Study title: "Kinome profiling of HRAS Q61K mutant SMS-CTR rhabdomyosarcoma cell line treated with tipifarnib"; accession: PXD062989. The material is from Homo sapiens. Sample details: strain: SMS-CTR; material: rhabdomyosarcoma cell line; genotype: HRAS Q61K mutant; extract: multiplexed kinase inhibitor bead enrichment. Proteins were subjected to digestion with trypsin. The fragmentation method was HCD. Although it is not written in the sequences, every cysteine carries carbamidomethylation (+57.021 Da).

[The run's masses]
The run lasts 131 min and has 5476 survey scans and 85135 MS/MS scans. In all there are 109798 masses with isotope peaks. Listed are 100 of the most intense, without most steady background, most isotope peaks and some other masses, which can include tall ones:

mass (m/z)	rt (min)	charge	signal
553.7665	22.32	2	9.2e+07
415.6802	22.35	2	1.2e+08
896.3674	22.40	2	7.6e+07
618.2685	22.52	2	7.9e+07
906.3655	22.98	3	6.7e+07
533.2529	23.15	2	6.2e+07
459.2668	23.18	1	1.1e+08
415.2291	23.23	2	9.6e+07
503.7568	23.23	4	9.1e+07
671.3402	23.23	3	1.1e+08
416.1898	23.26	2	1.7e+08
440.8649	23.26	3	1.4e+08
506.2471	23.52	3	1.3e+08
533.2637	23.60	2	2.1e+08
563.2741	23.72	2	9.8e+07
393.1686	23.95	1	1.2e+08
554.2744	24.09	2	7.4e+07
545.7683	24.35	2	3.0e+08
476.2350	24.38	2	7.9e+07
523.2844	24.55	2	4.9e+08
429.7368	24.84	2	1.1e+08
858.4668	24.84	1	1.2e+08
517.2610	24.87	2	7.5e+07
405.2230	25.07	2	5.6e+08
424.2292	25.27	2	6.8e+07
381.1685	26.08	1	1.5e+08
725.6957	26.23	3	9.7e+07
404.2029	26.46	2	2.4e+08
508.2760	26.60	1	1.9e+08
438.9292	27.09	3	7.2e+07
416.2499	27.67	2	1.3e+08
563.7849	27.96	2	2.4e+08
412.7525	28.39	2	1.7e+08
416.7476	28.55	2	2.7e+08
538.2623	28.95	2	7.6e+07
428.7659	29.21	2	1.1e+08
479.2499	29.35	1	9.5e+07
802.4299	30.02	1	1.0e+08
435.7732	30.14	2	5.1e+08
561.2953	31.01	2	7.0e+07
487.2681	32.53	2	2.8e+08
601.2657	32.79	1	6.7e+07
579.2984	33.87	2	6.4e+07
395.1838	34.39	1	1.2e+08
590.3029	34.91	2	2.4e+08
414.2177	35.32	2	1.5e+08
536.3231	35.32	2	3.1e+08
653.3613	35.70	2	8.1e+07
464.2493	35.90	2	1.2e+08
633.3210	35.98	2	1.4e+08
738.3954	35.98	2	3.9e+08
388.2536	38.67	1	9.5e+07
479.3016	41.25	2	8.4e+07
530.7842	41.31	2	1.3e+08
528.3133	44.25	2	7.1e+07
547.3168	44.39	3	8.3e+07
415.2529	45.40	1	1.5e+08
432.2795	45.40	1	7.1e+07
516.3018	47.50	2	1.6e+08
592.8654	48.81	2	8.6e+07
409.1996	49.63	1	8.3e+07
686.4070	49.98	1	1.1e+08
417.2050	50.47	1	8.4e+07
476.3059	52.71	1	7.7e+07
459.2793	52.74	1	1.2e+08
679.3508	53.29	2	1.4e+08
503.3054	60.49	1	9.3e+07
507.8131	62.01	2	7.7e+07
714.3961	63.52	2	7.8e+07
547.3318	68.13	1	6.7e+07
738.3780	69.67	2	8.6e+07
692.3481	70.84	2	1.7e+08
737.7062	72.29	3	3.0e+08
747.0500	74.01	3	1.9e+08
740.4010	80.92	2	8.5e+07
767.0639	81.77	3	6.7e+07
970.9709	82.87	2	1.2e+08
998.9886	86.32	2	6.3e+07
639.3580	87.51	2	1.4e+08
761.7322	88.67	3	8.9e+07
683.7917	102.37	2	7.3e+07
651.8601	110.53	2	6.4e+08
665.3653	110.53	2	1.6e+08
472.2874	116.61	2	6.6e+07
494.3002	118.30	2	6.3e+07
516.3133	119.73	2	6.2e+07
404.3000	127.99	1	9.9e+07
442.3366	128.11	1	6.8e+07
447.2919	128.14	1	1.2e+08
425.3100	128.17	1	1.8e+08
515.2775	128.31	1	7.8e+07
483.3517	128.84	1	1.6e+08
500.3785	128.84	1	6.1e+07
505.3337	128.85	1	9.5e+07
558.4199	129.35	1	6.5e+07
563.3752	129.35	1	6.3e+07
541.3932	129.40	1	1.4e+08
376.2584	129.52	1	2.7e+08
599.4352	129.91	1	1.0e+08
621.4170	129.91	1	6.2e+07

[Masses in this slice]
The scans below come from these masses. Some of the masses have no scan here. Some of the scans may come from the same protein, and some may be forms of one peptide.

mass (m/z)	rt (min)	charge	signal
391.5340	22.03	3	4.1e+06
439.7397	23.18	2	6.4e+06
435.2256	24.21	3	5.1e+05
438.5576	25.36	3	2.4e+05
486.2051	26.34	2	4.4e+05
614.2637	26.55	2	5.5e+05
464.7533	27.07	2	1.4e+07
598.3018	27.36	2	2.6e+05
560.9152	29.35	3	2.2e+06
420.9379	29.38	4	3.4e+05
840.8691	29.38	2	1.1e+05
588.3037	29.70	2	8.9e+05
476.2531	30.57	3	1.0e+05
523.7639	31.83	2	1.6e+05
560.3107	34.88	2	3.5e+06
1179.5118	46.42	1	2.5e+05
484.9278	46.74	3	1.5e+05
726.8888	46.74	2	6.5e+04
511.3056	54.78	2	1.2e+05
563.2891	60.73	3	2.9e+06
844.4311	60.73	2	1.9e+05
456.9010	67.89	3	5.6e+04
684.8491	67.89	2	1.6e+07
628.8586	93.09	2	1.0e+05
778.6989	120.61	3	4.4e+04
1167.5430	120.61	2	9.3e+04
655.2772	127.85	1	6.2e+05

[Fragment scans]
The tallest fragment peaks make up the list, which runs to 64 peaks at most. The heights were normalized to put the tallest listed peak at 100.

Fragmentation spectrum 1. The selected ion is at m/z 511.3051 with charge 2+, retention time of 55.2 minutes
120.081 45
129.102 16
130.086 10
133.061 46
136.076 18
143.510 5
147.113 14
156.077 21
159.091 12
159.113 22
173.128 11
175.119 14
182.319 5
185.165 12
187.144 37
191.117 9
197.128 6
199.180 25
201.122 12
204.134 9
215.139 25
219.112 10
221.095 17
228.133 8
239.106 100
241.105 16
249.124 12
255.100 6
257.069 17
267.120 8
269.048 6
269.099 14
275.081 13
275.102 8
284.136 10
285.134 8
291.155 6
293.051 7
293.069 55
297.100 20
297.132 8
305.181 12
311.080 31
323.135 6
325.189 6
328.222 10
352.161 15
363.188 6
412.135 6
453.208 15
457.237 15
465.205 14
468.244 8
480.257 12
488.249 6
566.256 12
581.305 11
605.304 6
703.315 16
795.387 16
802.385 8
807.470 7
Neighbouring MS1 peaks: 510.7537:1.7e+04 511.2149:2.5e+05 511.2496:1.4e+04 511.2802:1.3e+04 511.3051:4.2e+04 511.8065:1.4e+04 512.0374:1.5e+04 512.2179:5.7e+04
First choice: TLLLTPVGAH
Certainty: leaning, 80%
Other candidates: something else [doubtful, 20%]
Labelled peaks: y1 156.077 | a2 187.144 | b2-H2O 197.128 | b2 215.139 | y3 284.136 | y6++ 291.155 | b3 328.222 | y5 480.257 | y6 581.305 | y8 807.470

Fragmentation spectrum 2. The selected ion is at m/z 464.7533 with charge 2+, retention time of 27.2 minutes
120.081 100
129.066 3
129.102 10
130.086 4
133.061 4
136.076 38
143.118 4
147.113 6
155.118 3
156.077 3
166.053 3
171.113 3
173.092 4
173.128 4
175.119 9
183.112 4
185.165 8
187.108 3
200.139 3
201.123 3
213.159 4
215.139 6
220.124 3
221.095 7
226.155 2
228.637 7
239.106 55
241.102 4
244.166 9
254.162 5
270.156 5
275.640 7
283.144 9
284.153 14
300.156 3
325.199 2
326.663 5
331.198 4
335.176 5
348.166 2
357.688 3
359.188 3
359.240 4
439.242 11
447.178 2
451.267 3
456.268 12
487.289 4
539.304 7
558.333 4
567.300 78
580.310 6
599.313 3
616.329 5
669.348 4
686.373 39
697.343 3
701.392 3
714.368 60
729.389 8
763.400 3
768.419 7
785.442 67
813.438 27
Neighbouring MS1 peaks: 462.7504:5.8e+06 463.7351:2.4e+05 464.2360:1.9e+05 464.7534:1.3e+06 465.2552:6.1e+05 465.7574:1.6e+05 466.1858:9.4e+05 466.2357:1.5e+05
First choice: RPANQFVP
Certainty: fairly confident, 95%
Labelled peaks: imm(F) 120.081 | y2 215.139 | b4++ 220.124 | b2 254.162 | b5-NH3++ 275.640 | b5++ 284.153 | b3 325.199 | b6++ 357.688 | b4 439.242 | a5 539.304 | b5 567.300 | a6 686.373 | b6-NH3 697.343 | b6 714.368 | a7 785.442 | b7 813.438

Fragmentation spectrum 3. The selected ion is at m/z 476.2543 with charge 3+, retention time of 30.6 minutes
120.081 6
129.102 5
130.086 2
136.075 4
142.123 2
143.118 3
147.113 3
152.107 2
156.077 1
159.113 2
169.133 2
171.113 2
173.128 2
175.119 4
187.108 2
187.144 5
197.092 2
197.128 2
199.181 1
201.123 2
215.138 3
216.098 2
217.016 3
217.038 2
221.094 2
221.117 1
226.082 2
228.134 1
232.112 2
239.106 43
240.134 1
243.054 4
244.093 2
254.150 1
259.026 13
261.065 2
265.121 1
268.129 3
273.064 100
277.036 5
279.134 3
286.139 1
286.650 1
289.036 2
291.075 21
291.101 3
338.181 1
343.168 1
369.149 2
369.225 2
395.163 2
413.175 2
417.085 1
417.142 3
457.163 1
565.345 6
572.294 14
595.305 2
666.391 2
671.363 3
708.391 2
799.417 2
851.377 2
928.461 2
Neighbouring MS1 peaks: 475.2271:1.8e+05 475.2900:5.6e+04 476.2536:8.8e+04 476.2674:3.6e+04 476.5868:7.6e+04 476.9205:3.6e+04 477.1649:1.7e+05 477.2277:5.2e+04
First choice: LTGLNEQVPHYR
Certainty: fairly confident, 90%
Labelled peaks: imm(Y) 136.075 | y1 175.119 | a2 187.144 | b2-H2O 197.128 | b2 215.138 | b3-H2O 254.150 | y4++ 286.650 | y2 338.181 | y4 572.294 | y5 671.363 | y6 799.417 | y7 928.461

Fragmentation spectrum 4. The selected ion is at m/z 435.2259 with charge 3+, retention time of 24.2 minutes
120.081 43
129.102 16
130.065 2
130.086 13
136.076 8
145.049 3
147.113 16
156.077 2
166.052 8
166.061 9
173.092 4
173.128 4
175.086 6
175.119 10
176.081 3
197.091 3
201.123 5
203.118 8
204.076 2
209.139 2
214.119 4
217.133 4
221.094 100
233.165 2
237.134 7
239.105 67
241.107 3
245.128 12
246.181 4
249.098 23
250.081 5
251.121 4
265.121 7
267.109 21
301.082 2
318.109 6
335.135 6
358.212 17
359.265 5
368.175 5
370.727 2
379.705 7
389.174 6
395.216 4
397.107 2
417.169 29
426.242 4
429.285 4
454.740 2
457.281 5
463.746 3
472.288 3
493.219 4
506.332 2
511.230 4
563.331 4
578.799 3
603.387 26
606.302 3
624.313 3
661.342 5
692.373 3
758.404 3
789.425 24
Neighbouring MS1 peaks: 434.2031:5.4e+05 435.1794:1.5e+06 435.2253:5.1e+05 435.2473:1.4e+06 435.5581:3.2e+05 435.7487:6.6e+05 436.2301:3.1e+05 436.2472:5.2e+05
First choice: FMVHPEYRPK
Certainty: fairly confident, 85%
Other candidates: something else [doubtful, 15%]
Labelled peaks: imm(F) 120.081 | y1-H2O 129.102 | y1-NH3 130.086 | imm(Y) 136.076 | y1 147.113 | a2 251.121 | int(MVH) 368.175 | y6++ 395.216 | y7-H2O++ 454.740 | y7++ 463.746 | y4 563.331 | y9++ 578.799 | y5 692.373 | y6 789.425

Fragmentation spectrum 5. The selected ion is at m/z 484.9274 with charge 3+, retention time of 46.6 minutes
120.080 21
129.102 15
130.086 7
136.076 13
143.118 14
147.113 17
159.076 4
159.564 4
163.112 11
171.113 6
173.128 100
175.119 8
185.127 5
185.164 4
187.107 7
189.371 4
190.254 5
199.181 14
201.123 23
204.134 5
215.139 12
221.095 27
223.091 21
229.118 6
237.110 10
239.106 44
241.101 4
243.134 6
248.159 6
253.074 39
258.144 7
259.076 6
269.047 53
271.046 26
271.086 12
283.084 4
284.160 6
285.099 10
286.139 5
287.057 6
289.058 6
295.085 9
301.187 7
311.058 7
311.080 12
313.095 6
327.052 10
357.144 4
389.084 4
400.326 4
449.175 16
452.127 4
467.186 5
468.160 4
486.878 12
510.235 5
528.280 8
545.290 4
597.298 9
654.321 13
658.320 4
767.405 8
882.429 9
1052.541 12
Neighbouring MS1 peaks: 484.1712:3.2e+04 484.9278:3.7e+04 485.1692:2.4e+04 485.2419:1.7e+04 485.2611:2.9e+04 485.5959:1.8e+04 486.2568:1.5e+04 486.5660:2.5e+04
First choice: SLTVGLDLGPHDTK
Certainty: confident, 99%
Labelled peaks: y1-H2O 129.102 | y1-NH3 130.086 | y1 147.113 | a2 173.128 | b2 201.123 | y2 248.159 | int(TVG) 258.144 | b3-H2O 284.160 | int(GLD) 286.139 | y5 597.298 | y6 654.321 | y7 767.405 | y8 882.429 | y10 1052.541

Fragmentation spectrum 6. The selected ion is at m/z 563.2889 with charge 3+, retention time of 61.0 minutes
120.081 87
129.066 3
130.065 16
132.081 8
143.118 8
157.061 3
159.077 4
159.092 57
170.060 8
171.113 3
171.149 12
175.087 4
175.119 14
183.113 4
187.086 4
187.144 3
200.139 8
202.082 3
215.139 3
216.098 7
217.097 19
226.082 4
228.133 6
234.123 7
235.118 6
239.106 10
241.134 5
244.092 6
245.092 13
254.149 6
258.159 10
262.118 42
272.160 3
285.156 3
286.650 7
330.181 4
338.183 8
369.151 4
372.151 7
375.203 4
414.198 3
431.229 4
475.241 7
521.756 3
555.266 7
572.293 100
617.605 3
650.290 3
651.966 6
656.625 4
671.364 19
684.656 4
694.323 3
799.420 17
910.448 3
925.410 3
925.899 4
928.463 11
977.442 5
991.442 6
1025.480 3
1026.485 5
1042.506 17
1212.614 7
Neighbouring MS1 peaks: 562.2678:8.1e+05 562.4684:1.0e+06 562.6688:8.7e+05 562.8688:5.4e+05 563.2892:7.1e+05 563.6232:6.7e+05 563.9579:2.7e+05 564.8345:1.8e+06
Compared with scan 3, the neutral mass is about 261.10 Da heavier. The peaks in common include that scan's y1, y2, y4, y4++, y5, y6 and y7.
First choice: FNLTGLNEQVPHYR
Certainty: confident, 99%
Labelled peaks: imm(F) 120.081 | int(GL-CO) 143.118 | int(TG) 159.077 | int(GL) 171.113 | y1 175.119 | int(LT-CO) 187.144 | int(NL-CO) 200.139 | int(LT) 215.139 | int(NE-CO) 216.098 | int(NE-H2O) 226.082 | int(NL) 228.133 | a2 234.123 | int(PH) 235.118 | int(NE) 244.092 | b2-NH3 245.092 | int(LTG-H2O) 254.149 | b2 262.118 | int(LTG) 272.160 | int(GLN) 285.156 | y4++ 286.650 | y2 338.183 | int(NEQ) 372.151 | b3 375.203 | int(GLNE) 414.198 | y3 475.241 | y8++ 521.756 | y4-NH3 555.266 | y4 572.293 | y5 671.364 | y6 799.420 | y7-H2O 910.448 | y7 928.463 | y8-NH3 1025.480 | y8 1042.506 | y10 1212.614

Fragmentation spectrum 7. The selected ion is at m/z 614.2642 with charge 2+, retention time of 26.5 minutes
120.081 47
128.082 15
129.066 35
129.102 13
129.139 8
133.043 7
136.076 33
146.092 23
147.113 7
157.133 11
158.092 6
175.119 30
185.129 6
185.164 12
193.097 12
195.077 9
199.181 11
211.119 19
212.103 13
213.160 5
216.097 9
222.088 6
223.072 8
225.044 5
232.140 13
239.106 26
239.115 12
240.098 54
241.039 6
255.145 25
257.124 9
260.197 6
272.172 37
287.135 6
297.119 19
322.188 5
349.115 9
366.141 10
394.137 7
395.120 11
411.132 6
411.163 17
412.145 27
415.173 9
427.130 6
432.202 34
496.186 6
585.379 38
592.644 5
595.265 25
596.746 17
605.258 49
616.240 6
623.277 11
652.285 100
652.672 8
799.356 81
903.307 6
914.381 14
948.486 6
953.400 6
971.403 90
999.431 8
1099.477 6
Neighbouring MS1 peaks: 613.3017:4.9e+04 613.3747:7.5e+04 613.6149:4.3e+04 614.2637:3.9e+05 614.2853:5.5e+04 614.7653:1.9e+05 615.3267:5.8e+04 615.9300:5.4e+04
First choice: QQGDFGYCPR
Certainty: confident, 99%
Labelled peaks: imm(F) 120.081 | imm(C(cam)) 133.043 | imm(Y) 136.076 | y1-NH3 158.092 | y1 175.119 | b2-H2O 239.115 | b2-NH3 240.098 | y2-NH3 255.145 | b2 257.124 | y2 272.172 | b3-NH3 297.119 | b4-H2O 411.163 | b4-NH3 412.145 | y3-NH3 415.173 | y3 432.202 | y4 595.265 | precursor-H2O++ 605.258 | b6-NH3 616.240 | y5 652.285 | y6 799.356 | y7 914.381 | y8-H2O 953.400 | y8 971.403

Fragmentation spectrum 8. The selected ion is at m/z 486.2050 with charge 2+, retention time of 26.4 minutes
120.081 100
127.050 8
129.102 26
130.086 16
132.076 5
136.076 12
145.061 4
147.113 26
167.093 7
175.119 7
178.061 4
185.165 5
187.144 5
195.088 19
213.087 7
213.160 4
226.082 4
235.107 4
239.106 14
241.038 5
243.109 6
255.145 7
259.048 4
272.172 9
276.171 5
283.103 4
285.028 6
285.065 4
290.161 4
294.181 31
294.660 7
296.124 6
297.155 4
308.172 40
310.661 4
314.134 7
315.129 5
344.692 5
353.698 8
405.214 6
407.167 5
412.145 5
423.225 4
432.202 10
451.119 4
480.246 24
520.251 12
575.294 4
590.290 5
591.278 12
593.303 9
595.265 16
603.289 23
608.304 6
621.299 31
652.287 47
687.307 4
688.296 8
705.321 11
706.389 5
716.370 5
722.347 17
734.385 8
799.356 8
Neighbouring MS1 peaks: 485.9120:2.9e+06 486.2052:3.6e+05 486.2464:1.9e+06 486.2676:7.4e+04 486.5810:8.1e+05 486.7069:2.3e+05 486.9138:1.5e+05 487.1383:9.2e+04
Compared with scan 7, this peptide measures about 256.12 Da lighter. Recurring here: that scan's y1, y2, y3, y4, y5 and y6.
First choice: GDFGYCPR
Certainty: confident, 99%
Labelled peaks: imm(F) 120.081 | imm(Y) 136.076 | a2 145.061 | y1 175.119 | y2-NH3 255.145 | y2 272.172 | y3 432.202 | y4 595.265 | y5 652.287 | y6 799.356

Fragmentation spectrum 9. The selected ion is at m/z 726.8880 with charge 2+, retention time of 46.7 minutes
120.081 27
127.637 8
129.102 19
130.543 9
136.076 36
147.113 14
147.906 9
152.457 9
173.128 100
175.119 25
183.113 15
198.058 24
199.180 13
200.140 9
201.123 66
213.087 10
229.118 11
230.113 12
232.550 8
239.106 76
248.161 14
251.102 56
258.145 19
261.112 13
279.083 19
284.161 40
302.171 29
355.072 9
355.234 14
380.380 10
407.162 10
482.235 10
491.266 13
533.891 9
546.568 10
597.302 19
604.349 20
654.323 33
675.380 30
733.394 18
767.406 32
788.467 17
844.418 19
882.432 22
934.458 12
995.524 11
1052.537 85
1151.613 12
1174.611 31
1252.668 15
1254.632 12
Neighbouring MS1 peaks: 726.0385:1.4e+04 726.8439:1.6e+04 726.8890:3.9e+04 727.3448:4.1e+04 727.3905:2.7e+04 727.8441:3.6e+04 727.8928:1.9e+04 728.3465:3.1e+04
Same neutral mass as scan 5, at another charge and at about the same time. Shared peaks include scan 5's b2, y1, y2, y5, y6, y7, y8 and y10.
First choice: SLTVGLDLGPHDTK
Certainty: confident, 99%
Labelled peaks: y1-H2O 129.102 | y1 147.113 | a2 173.128 | b2-H2O 183.113 | b2 201.123 | int(LD) 229.118 | y2 248.161 | int(TVG) 258.145 | b3-H2O 284.161 | b3 302.171 | y4-H2O 482.235 | y5 597.302 | y6 654.323 | y7 767.406 | y8 882.432 | y9 995.524 | y10 1052.537 | y11 1151.613 | y12 1252.668

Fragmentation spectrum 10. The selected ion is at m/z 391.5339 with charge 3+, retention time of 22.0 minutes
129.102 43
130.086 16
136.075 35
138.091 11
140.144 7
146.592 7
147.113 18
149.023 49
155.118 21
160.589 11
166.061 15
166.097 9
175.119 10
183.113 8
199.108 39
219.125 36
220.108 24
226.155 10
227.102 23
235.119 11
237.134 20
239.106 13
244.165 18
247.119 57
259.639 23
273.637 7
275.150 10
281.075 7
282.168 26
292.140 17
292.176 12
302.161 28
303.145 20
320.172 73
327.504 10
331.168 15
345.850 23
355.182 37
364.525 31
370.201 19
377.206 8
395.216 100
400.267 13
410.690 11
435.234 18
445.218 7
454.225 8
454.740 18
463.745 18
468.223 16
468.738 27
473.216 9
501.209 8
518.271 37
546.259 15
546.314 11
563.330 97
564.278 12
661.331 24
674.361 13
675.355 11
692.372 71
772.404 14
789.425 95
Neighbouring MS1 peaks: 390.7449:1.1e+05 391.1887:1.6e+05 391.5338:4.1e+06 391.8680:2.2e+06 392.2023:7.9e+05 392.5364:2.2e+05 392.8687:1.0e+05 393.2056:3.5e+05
Compared with scan 4, the neutral mass is about 131.08 Da lighter. Shared peaks include that scan's y1, y4, y5, y6, y6++ and y7++.
First choice: M[Oxidation]VHPEYRPK
Certainty: confident, 99%
Labelled peaks: y1-H2O 129.102 | y1-NH3 130.086 | imm(Y) 136.075 | y1 147.113 | b2-CH4SO 183.113 | y2-H2O 226.155 | y2 244.165 | y4++ 282.168 | b3-CH4SO 320.172 | precursor-CH4SO+++ 370.201 | y6++ 395.216 | y3 400.267 | y7-H2O++ 454.740 | y7++ 463.745 | y4 563.330 | y5-H2O 674.361 | y5 692.372 | y6-NH3 772.404 | y6 789.425

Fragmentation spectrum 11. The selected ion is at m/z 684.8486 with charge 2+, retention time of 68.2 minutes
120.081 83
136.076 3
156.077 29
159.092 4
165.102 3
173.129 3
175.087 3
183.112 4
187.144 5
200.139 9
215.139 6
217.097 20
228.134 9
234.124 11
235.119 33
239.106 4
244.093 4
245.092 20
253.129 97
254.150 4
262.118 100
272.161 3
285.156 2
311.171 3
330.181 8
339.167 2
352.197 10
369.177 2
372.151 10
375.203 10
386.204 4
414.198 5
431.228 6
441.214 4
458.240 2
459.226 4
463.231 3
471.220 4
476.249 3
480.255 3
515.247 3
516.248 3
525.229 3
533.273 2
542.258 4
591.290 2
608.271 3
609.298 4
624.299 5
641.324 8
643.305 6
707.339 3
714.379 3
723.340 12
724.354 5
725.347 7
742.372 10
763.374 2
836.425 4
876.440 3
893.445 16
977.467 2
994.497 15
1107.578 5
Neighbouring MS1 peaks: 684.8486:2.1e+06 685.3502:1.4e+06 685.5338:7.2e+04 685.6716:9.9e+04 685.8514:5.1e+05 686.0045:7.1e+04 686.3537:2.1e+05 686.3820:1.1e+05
Compared with scan 6, this peptide measures about 319.16 Da lighter. Shared peaks include that scan's b2 and b3. Moved by the same mass: scan 6's y3 to 156.077 (y1 here), y4 to 253.129 (y2 here), y5 to 352.197 (y3 here), y6 to 480.255 (y4 here), y7 to 609.298 (y5 here).
First choice: FNLTGLNEQVPH
Certainty: confident, 99%
Labelled peaks: imm(F) 120.081 | y1 156.077 | int(LT-CO) 187.144 | int(NL-CO) 200.139 | int(LT) 215.139 | int(NL) 228.134 | a2 234.124 | y2-H2O 235.119 | int(NE) 244.093 | b2-NH3 245.092 | y2 253.129 | int(LTG-H2O) 254.150 | b2 262.118 | int(LTG) 272.161 | int(GLN) 285.156 | y3 352.197 | int(NEQ) 372.151 | b3 375.203 | int(NLTG) 386.204 | int(GLNE) 414.198 | b4-H2O 458.240 | b4-NH3 459.226 | y4-NH3 463.231 | int(NEQV) 471.220 | b4 476.249 | y4 480.255 | b5-NH3 516.248 | b5 533.273 | y5-H2O 591.290 | y5 609.298 | y6 723.340 | y7 836.425 | y8 893.445 | y9-NH3 977.467 | y9 994.497 | y10 1107.578

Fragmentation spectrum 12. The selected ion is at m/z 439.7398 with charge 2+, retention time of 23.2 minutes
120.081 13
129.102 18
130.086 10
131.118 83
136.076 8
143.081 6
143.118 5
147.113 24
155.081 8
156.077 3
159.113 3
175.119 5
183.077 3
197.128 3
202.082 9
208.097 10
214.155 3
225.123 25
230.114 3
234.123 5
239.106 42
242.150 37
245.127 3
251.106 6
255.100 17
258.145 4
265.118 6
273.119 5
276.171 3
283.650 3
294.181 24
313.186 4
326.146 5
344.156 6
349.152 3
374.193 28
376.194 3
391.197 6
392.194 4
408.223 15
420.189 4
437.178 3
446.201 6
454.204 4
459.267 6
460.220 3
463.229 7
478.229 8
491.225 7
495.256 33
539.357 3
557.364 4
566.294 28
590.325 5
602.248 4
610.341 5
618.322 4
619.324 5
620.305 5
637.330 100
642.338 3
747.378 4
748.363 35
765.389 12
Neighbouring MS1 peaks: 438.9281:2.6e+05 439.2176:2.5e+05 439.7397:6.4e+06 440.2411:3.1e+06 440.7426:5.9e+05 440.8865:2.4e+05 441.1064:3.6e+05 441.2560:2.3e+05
First choice: LQAASNFK
Certainty: confident, 99%
Labelled peaks: imm(F) 120.081 | y1-H2O 129.102 | y1-NH3 130.086 | int(AA) 143.081 | y1 147.113 | int(SN) 202.082 | a2 214.155 | b2-NH3 225.123 | int(AAS) 230.114 | b2 242.150 | int(ASN) 273.119 | y2-H2O 276.171 | y5++ 283.650 | y2 294.181 | b3 313.186 | int(AASN) 344.156 | int(SNF) 349.152 | y7-H2O++ 374.193 | y3-NH3 391.197 | y3 408.223 | int(ASNF) 420.189 | y4-NH3 478.229 | y4 495.256 | y5 566.294 | y6-H2O 619.324 | y6-NH3 620.305 | y6 637.330 | y7-H2O 747.378 | y7-NH3 748.363 | y7 765.389

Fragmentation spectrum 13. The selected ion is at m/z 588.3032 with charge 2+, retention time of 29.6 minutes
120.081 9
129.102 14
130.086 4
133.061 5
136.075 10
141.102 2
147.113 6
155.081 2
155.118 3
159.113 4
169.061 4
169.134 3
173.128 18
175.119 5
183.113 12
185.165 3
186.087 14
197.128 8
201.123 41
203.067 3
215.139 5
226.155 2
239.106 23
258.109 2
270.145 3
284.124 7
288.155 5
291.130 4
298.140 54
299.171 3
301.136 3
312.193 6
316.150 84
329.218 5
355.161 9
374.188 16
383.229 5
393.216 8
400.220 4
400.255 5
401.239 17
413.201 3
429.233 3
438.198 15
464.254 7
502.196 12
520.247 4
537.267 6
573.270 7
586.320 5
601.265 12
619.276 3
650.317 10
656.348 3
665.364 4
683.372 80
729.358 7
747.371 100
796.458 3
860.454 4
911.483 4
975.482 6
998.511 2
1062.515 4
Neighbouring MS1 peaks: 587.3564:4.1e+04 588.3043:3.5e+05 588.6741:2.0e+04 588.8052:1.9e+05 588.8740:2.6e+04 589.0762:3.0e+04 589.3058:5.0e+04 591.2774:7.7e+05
First choice: LSDIPGEAM[Oxidation]VK
Certainty: confident, 99%
Labelled peaks: y1-H2O 129.102 | y1-NH3 130.086 | y1 147.113 | int(PG) 155.081 | a2 173.128 | b2-H2O 183.113 | b2 201.123 | int(SD) 203.067 | int(GEA) 258.109 | int(PGE) 284.124 | a3 288.155 | b3-H2O 298.140 | b3 316.150 | y3-CH4SO 329.218 | int(PGEA) 355.161 | y7++ 374.188 | y3 393.216 | y4-CH4SO 400.255 | a4 401.239 | int(SDIP) 413.201 | b4 429.233 | y4 464.254 | int(PGEAM[Oxidation]) 502.196 | y6-CH4SO 586.320 | int(PGEAM[Oxidation]V) 601.265 | y6 650.317 | y7-CH4SO 683.372 | y7-H2O 729.358 | y7 747.371 | y8-CH4SO 796.458 | y8 860.454 | y9-CH4SO 911.483 | y9 975.482 | y10-CH4SO 998.511 | y10 1062.515

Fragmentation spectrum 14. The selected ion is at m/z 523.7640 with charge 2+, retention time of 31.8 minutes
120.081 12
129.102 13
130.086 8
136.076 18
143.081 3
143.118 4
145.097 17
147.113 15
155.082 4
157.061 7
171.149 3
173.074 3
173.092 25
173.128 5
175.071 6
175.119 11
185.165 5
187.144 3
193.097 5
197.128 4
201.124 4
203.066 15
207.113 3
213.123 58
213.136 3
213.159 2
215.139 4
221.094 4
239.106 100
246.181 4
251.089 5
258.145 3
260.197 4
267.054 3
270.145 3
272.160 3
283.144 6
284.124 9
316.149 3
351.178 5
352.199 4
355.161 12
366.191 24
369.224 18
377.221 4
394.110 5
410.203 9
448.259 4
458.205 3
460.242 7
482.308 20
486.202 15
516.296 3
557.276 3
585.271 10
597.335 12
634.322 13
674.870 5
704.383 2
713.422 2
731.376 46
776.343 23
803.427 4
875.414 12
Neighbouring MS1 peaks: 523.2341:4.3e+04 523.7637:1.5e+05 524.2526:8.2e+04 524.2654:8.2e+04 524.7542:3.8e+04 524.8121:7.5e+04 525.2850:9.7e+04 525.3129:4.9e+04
First choice: SDIPGEAMVK
Certainty: confident, 99%
Labelled peaks: y1-H2O 129.102 | y1-NH3 130.086 | y1 147.113 | a2 175.071 | b2 203.066 | y2 246.181 | int(PGE) 284.124 | b3 316.149 | int(PGEA) 355.161 | y7++ 366.191 | y3 377.221 | y4 448.259 | int(PGEAM) 486.202 | int(PGEAMV) 585.271 | y6 634.322 | y7 731.376

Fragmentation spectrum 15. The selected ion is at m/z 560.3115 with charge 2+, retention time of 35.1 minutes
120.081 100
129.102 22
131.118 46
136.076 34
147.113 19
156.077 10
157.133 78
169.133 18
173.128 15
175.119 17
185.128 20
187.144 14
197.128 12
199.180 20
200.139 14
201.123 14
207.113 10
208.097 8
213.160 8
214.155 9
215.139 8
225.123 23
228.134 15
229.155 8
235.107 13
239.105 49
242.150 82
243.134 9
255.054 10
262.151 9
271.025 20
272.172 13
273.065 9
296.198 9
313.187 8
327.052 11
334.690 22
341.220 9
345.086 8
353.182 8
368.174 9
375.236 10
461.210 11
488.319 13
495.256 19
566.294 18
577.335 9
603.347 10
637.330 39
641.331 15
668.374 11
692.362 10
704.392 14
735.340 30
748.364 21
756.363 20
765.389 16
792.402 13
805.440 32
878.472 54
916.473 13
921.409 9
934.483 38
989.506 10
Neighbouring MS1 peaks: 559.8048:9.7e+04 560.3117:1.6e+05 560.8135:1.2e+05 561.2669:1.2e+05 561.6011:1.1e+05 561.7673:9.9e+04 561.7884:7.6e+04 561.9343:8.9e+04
Against scan 12, this peptide measures about 241.14 Da heavier. Shared peaks include scan 12's b2, y1, y4, y5, y6 and y7.
First choice: LQLQAASNFK
Certainty: confident, 99%
Labelled peaks: imm(F) 120.081 | y1-H2O 129.102 | y1 147.113 | a2 214.155 | b2-NH3 225.123 | b2 242.150 | int(LQA) 313.187 | y4 495.256 | y5 566.294 | y6 637.330 | y7-NH3 748.364 | y7 765.389 | y8 878.472 | y9-NH3 989.506

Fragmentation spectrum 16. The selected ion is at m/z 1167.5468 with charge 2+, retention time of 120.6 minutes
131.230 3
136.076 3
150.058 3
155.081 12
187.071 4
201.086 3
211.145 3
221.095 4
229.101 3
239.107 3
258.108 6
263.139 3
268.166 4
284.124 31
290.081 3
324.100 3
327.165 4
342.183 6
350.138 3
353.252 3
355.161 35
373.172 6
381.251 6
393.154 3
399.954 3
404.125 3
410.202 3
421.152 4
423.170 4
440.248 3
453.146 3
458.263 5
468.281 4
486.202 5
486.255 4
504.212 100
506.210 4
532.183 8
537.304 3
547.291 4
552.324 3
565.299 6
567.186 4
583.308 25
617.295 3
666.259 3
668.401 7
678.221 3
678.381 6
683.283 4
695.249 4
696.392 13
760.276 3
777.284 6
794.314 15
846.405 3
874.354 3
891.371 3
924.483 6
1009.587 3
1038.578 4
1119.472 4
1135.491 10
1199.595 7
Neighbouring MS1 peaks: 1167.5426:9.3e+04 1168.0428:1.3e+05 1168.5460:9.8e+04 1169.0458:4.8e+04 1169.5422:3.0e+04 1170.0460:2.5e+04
First choice: VYCENQPMLPIGLSDIPGEAM
Certainty: confident, 99%
Labelled peaks: imm(Y) 136.076 | y1 150.058 | y2 221.095 | int(GEA) 258.108 | b2 263.139 | int(PIG) 268.166 | int(PGE) 284.124 | int(PML) 342.183 | y3 350.138 | int(PGEA) 355.161 | int(GLSD) 373.172 | int(LPIG) 381.251 | int(CEN) 404.125 | b3 423.170 | int(YCE) 453.146 | int(PIGLS) 468.281 | y5-H2O 486.202 | y5 504.212 | int(CENQ) 532.183 | int(PMLPI) 552.324 | int(YCEN) 567.186 | int(PIGLSD) 583.308 | y6 617.295 | b5 666.259 | b6-NH3 777.284 | b6 794.314 | b7 891.371 | b9 1135.491 | y12 1199.595

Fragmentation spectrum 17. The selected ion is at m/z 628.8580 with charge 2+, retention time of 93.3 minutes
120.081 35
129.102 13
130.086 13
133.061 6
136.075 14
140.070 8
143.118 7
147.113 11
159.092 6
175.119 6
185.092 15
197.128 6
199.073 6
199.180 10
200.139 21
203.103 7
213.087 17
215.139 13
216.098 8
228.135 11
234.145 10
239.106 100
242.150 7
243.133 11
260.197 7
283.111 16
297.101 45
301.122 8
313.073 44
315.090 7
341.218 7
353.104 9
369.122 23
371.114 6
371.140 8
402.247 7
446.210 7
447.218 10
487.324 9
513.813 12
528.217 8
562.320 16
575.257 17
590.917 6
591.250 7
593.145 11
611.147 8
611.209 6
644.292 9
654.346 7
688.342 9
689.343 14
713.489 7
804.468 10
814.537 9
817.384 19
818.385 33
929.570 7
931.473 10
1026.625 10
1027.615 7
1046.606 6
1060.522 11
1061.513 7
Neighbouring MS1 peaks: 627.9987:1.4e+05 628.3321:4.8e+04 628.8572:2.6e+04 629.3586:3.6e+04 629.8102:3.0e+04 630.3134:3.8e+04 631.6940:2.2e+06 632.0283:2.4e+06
First choice: ETPDTLLNILK
Certainty: fairly confident, 90%
Labelled peaks: y1-H2O 129.102 | y1-NH3 130.086 | y1 147.113 | a2 203.103 | b2-H2O 213.087 | y2 260.197 | y4 487.324 | y9++ 513.813 | y6 713.489 | y7 814.537 | y8 929.570 | y9 1026.625

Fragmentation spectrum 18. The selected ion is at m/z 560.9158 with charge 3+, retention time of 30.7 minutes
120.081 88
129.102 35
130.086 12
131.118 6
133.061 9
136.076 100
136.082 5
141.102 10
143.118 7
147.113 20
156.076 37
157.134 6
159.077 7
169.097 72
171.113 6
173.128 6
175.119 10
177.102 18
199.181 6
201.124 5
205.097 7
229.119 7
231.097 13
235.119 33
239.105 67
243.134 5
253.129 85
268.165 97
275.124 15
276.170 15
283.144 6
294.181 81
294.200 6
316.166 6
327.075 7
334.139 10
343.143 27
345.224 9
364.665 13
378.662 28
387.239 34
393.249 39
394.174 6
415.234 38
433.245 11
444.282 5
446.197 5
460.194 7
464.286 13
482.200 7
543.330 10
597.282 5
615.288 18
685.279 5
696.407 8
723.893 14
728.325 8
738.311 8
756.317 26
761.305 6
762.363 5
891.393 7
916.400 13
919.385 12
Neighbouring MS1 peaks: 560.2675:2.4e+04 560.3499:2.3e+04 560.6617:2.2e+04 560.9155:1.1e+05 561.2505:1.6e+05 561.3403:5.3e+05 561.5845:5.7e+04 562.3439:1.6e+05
First choice: HHHTDGAYFGTGFPH
Certainty: confident, 99%
Labelled peaks: imm(F) 120.081 | imm(Y) 136.076 | y1 156.076 | y2-H2O 235.119 | y2 253.129 | b2 275.124 | b6-H2O++ 334.139 | b6++ 343.143 | b7++ 378.662 | b3-H2O 394.174 | b8++ 460.194 | y6-H2O 597.282 | y6 615.288 | b6 685.279 | a7 728.325 | b7-H2O 738.311 | b7 756.317 | y7 762.363 | b8 919.385

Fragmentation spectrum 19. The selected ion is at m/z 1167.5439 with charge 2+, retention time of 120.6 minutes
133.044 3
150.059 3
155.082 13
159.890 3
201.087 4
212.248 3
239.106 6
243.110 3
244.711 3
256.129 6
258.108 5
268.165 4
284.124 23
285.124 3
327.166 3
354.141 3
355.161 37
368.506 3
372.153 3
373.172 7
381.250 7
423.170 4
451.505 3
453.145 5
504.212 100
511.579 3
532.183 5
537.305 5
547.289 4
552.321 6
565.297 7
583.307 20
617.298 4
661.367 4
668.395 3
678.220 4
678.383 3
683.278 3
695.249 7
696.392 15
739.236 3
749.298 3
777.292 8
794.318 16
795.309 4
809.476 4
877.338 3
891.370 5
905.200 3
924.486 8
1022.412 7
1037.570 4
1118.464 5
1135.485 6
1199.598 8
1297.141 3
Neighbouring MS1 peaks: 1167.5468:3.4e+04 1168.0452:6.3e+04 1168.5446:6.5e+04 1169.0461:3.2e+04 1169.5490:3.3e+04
The same precursor as scan 16 and at about the same time. The peaks in common include scan 16's b3, b6, b7, b9, y1, y5, y6 and y12.
First choice: VYCENQPMLPIGLSDIPGEAM
Certainty: fairly confident, 90%
Labelled peaks: imm(C(cam)) 133.044 | y1 150.059 | int(GEA) 258.108 | int(PIG) 268.165 | int(PGE) 284.124 | int(ENQ-H2O) 354.141 | int(PGEA) 355.161 | int(ENQ) 372.153 | int(GLSD) 373.172 | int(LPIG) 381.250 | b3 423.170 | int(YCE) 453.145 | y5 504.212 | int(CENQ) 532.183 | int(PMLPI) 552.321 | int(PIGLSD) 583.307 | y6 617.298 | b6-NH3 777.292 | b6 794.318 | b7 891.370 | b8 1022.412 | b9-NH3 1118.464 | b9 1135.485 | y12 1199.598

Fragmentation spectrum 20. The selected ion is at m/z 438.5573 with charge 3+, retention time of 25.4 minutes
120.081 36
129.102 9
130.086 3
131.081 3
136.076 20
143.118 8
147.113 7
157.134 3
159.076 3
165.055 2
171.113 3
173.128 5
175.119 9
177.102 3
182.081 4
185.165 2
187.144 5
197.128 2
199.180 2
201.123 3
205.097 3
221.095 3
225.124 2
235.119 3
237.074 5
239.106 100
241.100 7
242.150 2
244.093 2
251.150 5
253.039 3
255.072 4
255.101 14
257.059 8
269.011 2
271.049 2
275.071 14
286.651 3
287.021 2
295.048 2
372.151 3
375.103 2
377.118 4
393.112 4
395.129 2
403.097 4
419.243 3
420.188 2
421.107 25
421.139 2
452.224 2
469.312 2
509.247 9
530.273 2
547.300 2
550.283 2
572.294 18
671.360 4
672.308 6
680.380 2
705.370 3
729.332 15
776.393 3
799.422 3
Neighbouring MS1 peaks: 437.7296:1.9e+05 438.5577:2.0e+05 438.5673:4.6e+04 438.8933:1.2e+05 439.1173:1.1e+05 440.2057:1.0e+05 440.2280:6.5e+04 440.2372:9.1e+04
Compared with scan 3, this peptide measures about 113.09 Da lighter. Shared peaks include that scan's y1, y4, y4++, y5 and y6.
First choice: TGLNEQVPHYR
Certainty: leaning, 65%
Other candidates: something else [doubtful, 35%]
Labelled peaks: a2 131.081 | imm(Y) 136.076 | b2 159.076 | y1 175.119 | y4++ 286.651 | y4 572.294 | y5 671.360 | y6 799.422

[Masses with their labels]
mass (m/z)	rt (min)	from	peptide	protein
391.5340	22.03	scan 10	M[Oxidation]VHPEYRPK	CSNK2B
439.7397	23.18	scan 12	LQAASNFK	CSNK2B
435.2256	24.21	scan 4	FMVHPEYRPK	CSNK2B
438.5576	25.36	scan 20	TGLNEQVPHYR (uncertain)	CSNK2B, if the peptide is right
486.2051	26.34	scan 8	GDFGYCPR	CSNK2B
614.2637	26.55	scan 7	QQGDFGYCPR	CSNK2B
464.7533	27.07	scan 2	RPANQFVP	CSNK2B
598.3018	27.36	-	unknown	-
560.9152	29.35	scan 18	HHHTDGAYFGTGFPH	CSNK2B
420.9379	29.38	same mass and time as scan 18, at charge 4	HHHTDGAYFGTGFPH	CSNK2B
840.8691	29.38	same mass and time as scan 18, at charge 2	HHHTDGAYFGTGFPH	CSNK2B
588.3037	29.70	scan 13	LSDIPGEAM[Oxidation]VK	CSNK2B
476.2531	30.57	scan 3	LTGLNEQVPHYR	CSNK2B
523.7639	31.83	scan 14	SDIPGEAMVK	CSNK2B
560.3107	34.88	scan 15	LQLQAASNFK	CSNK2B
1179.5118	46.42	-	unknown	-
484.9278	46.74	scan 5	SLTVGLDLGPHDTK	GBF1
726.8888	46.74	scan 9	SLTVGLDLGPHDTK	GBF1
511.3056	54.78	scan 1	TLLLTPVGAH (uncertain)	GBF1, if the peptide is right
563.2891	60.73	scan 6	FNLTGLNEQVPHYR	CSNK2B
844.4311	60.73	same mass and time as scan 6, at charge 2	FNLTGLNEQVPHYR	CSNK2B
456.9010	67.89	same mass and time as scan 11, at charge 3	FNLTGLNEQVPH	CSNK2B
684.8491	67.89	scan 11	FNLTGLNEQVPH	CSNK2B
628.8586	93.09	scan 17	ETPDTLLNILK	NEK3
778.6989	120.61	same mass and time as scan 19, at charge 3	VYCENQPMLPIGLSDIPGEAM	CSNK2B
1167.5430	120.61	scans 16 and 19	VYCENQPMLPIGLSDIPGEAM	CSNK2B
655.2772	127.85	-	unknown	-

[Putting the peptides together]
- Scans 2, 3, 4, 6, 7, 8, 10, 11, 12, 13, 14, 15, 16, 18 and 19: 14 peptides of Casein kinase II subunit beta (CSNK2B, P67870). These scans cover residues 34-47, 102-134, 151-165, 168-185 and 199-208 of its 215 residues. Scan 20 may belong here too.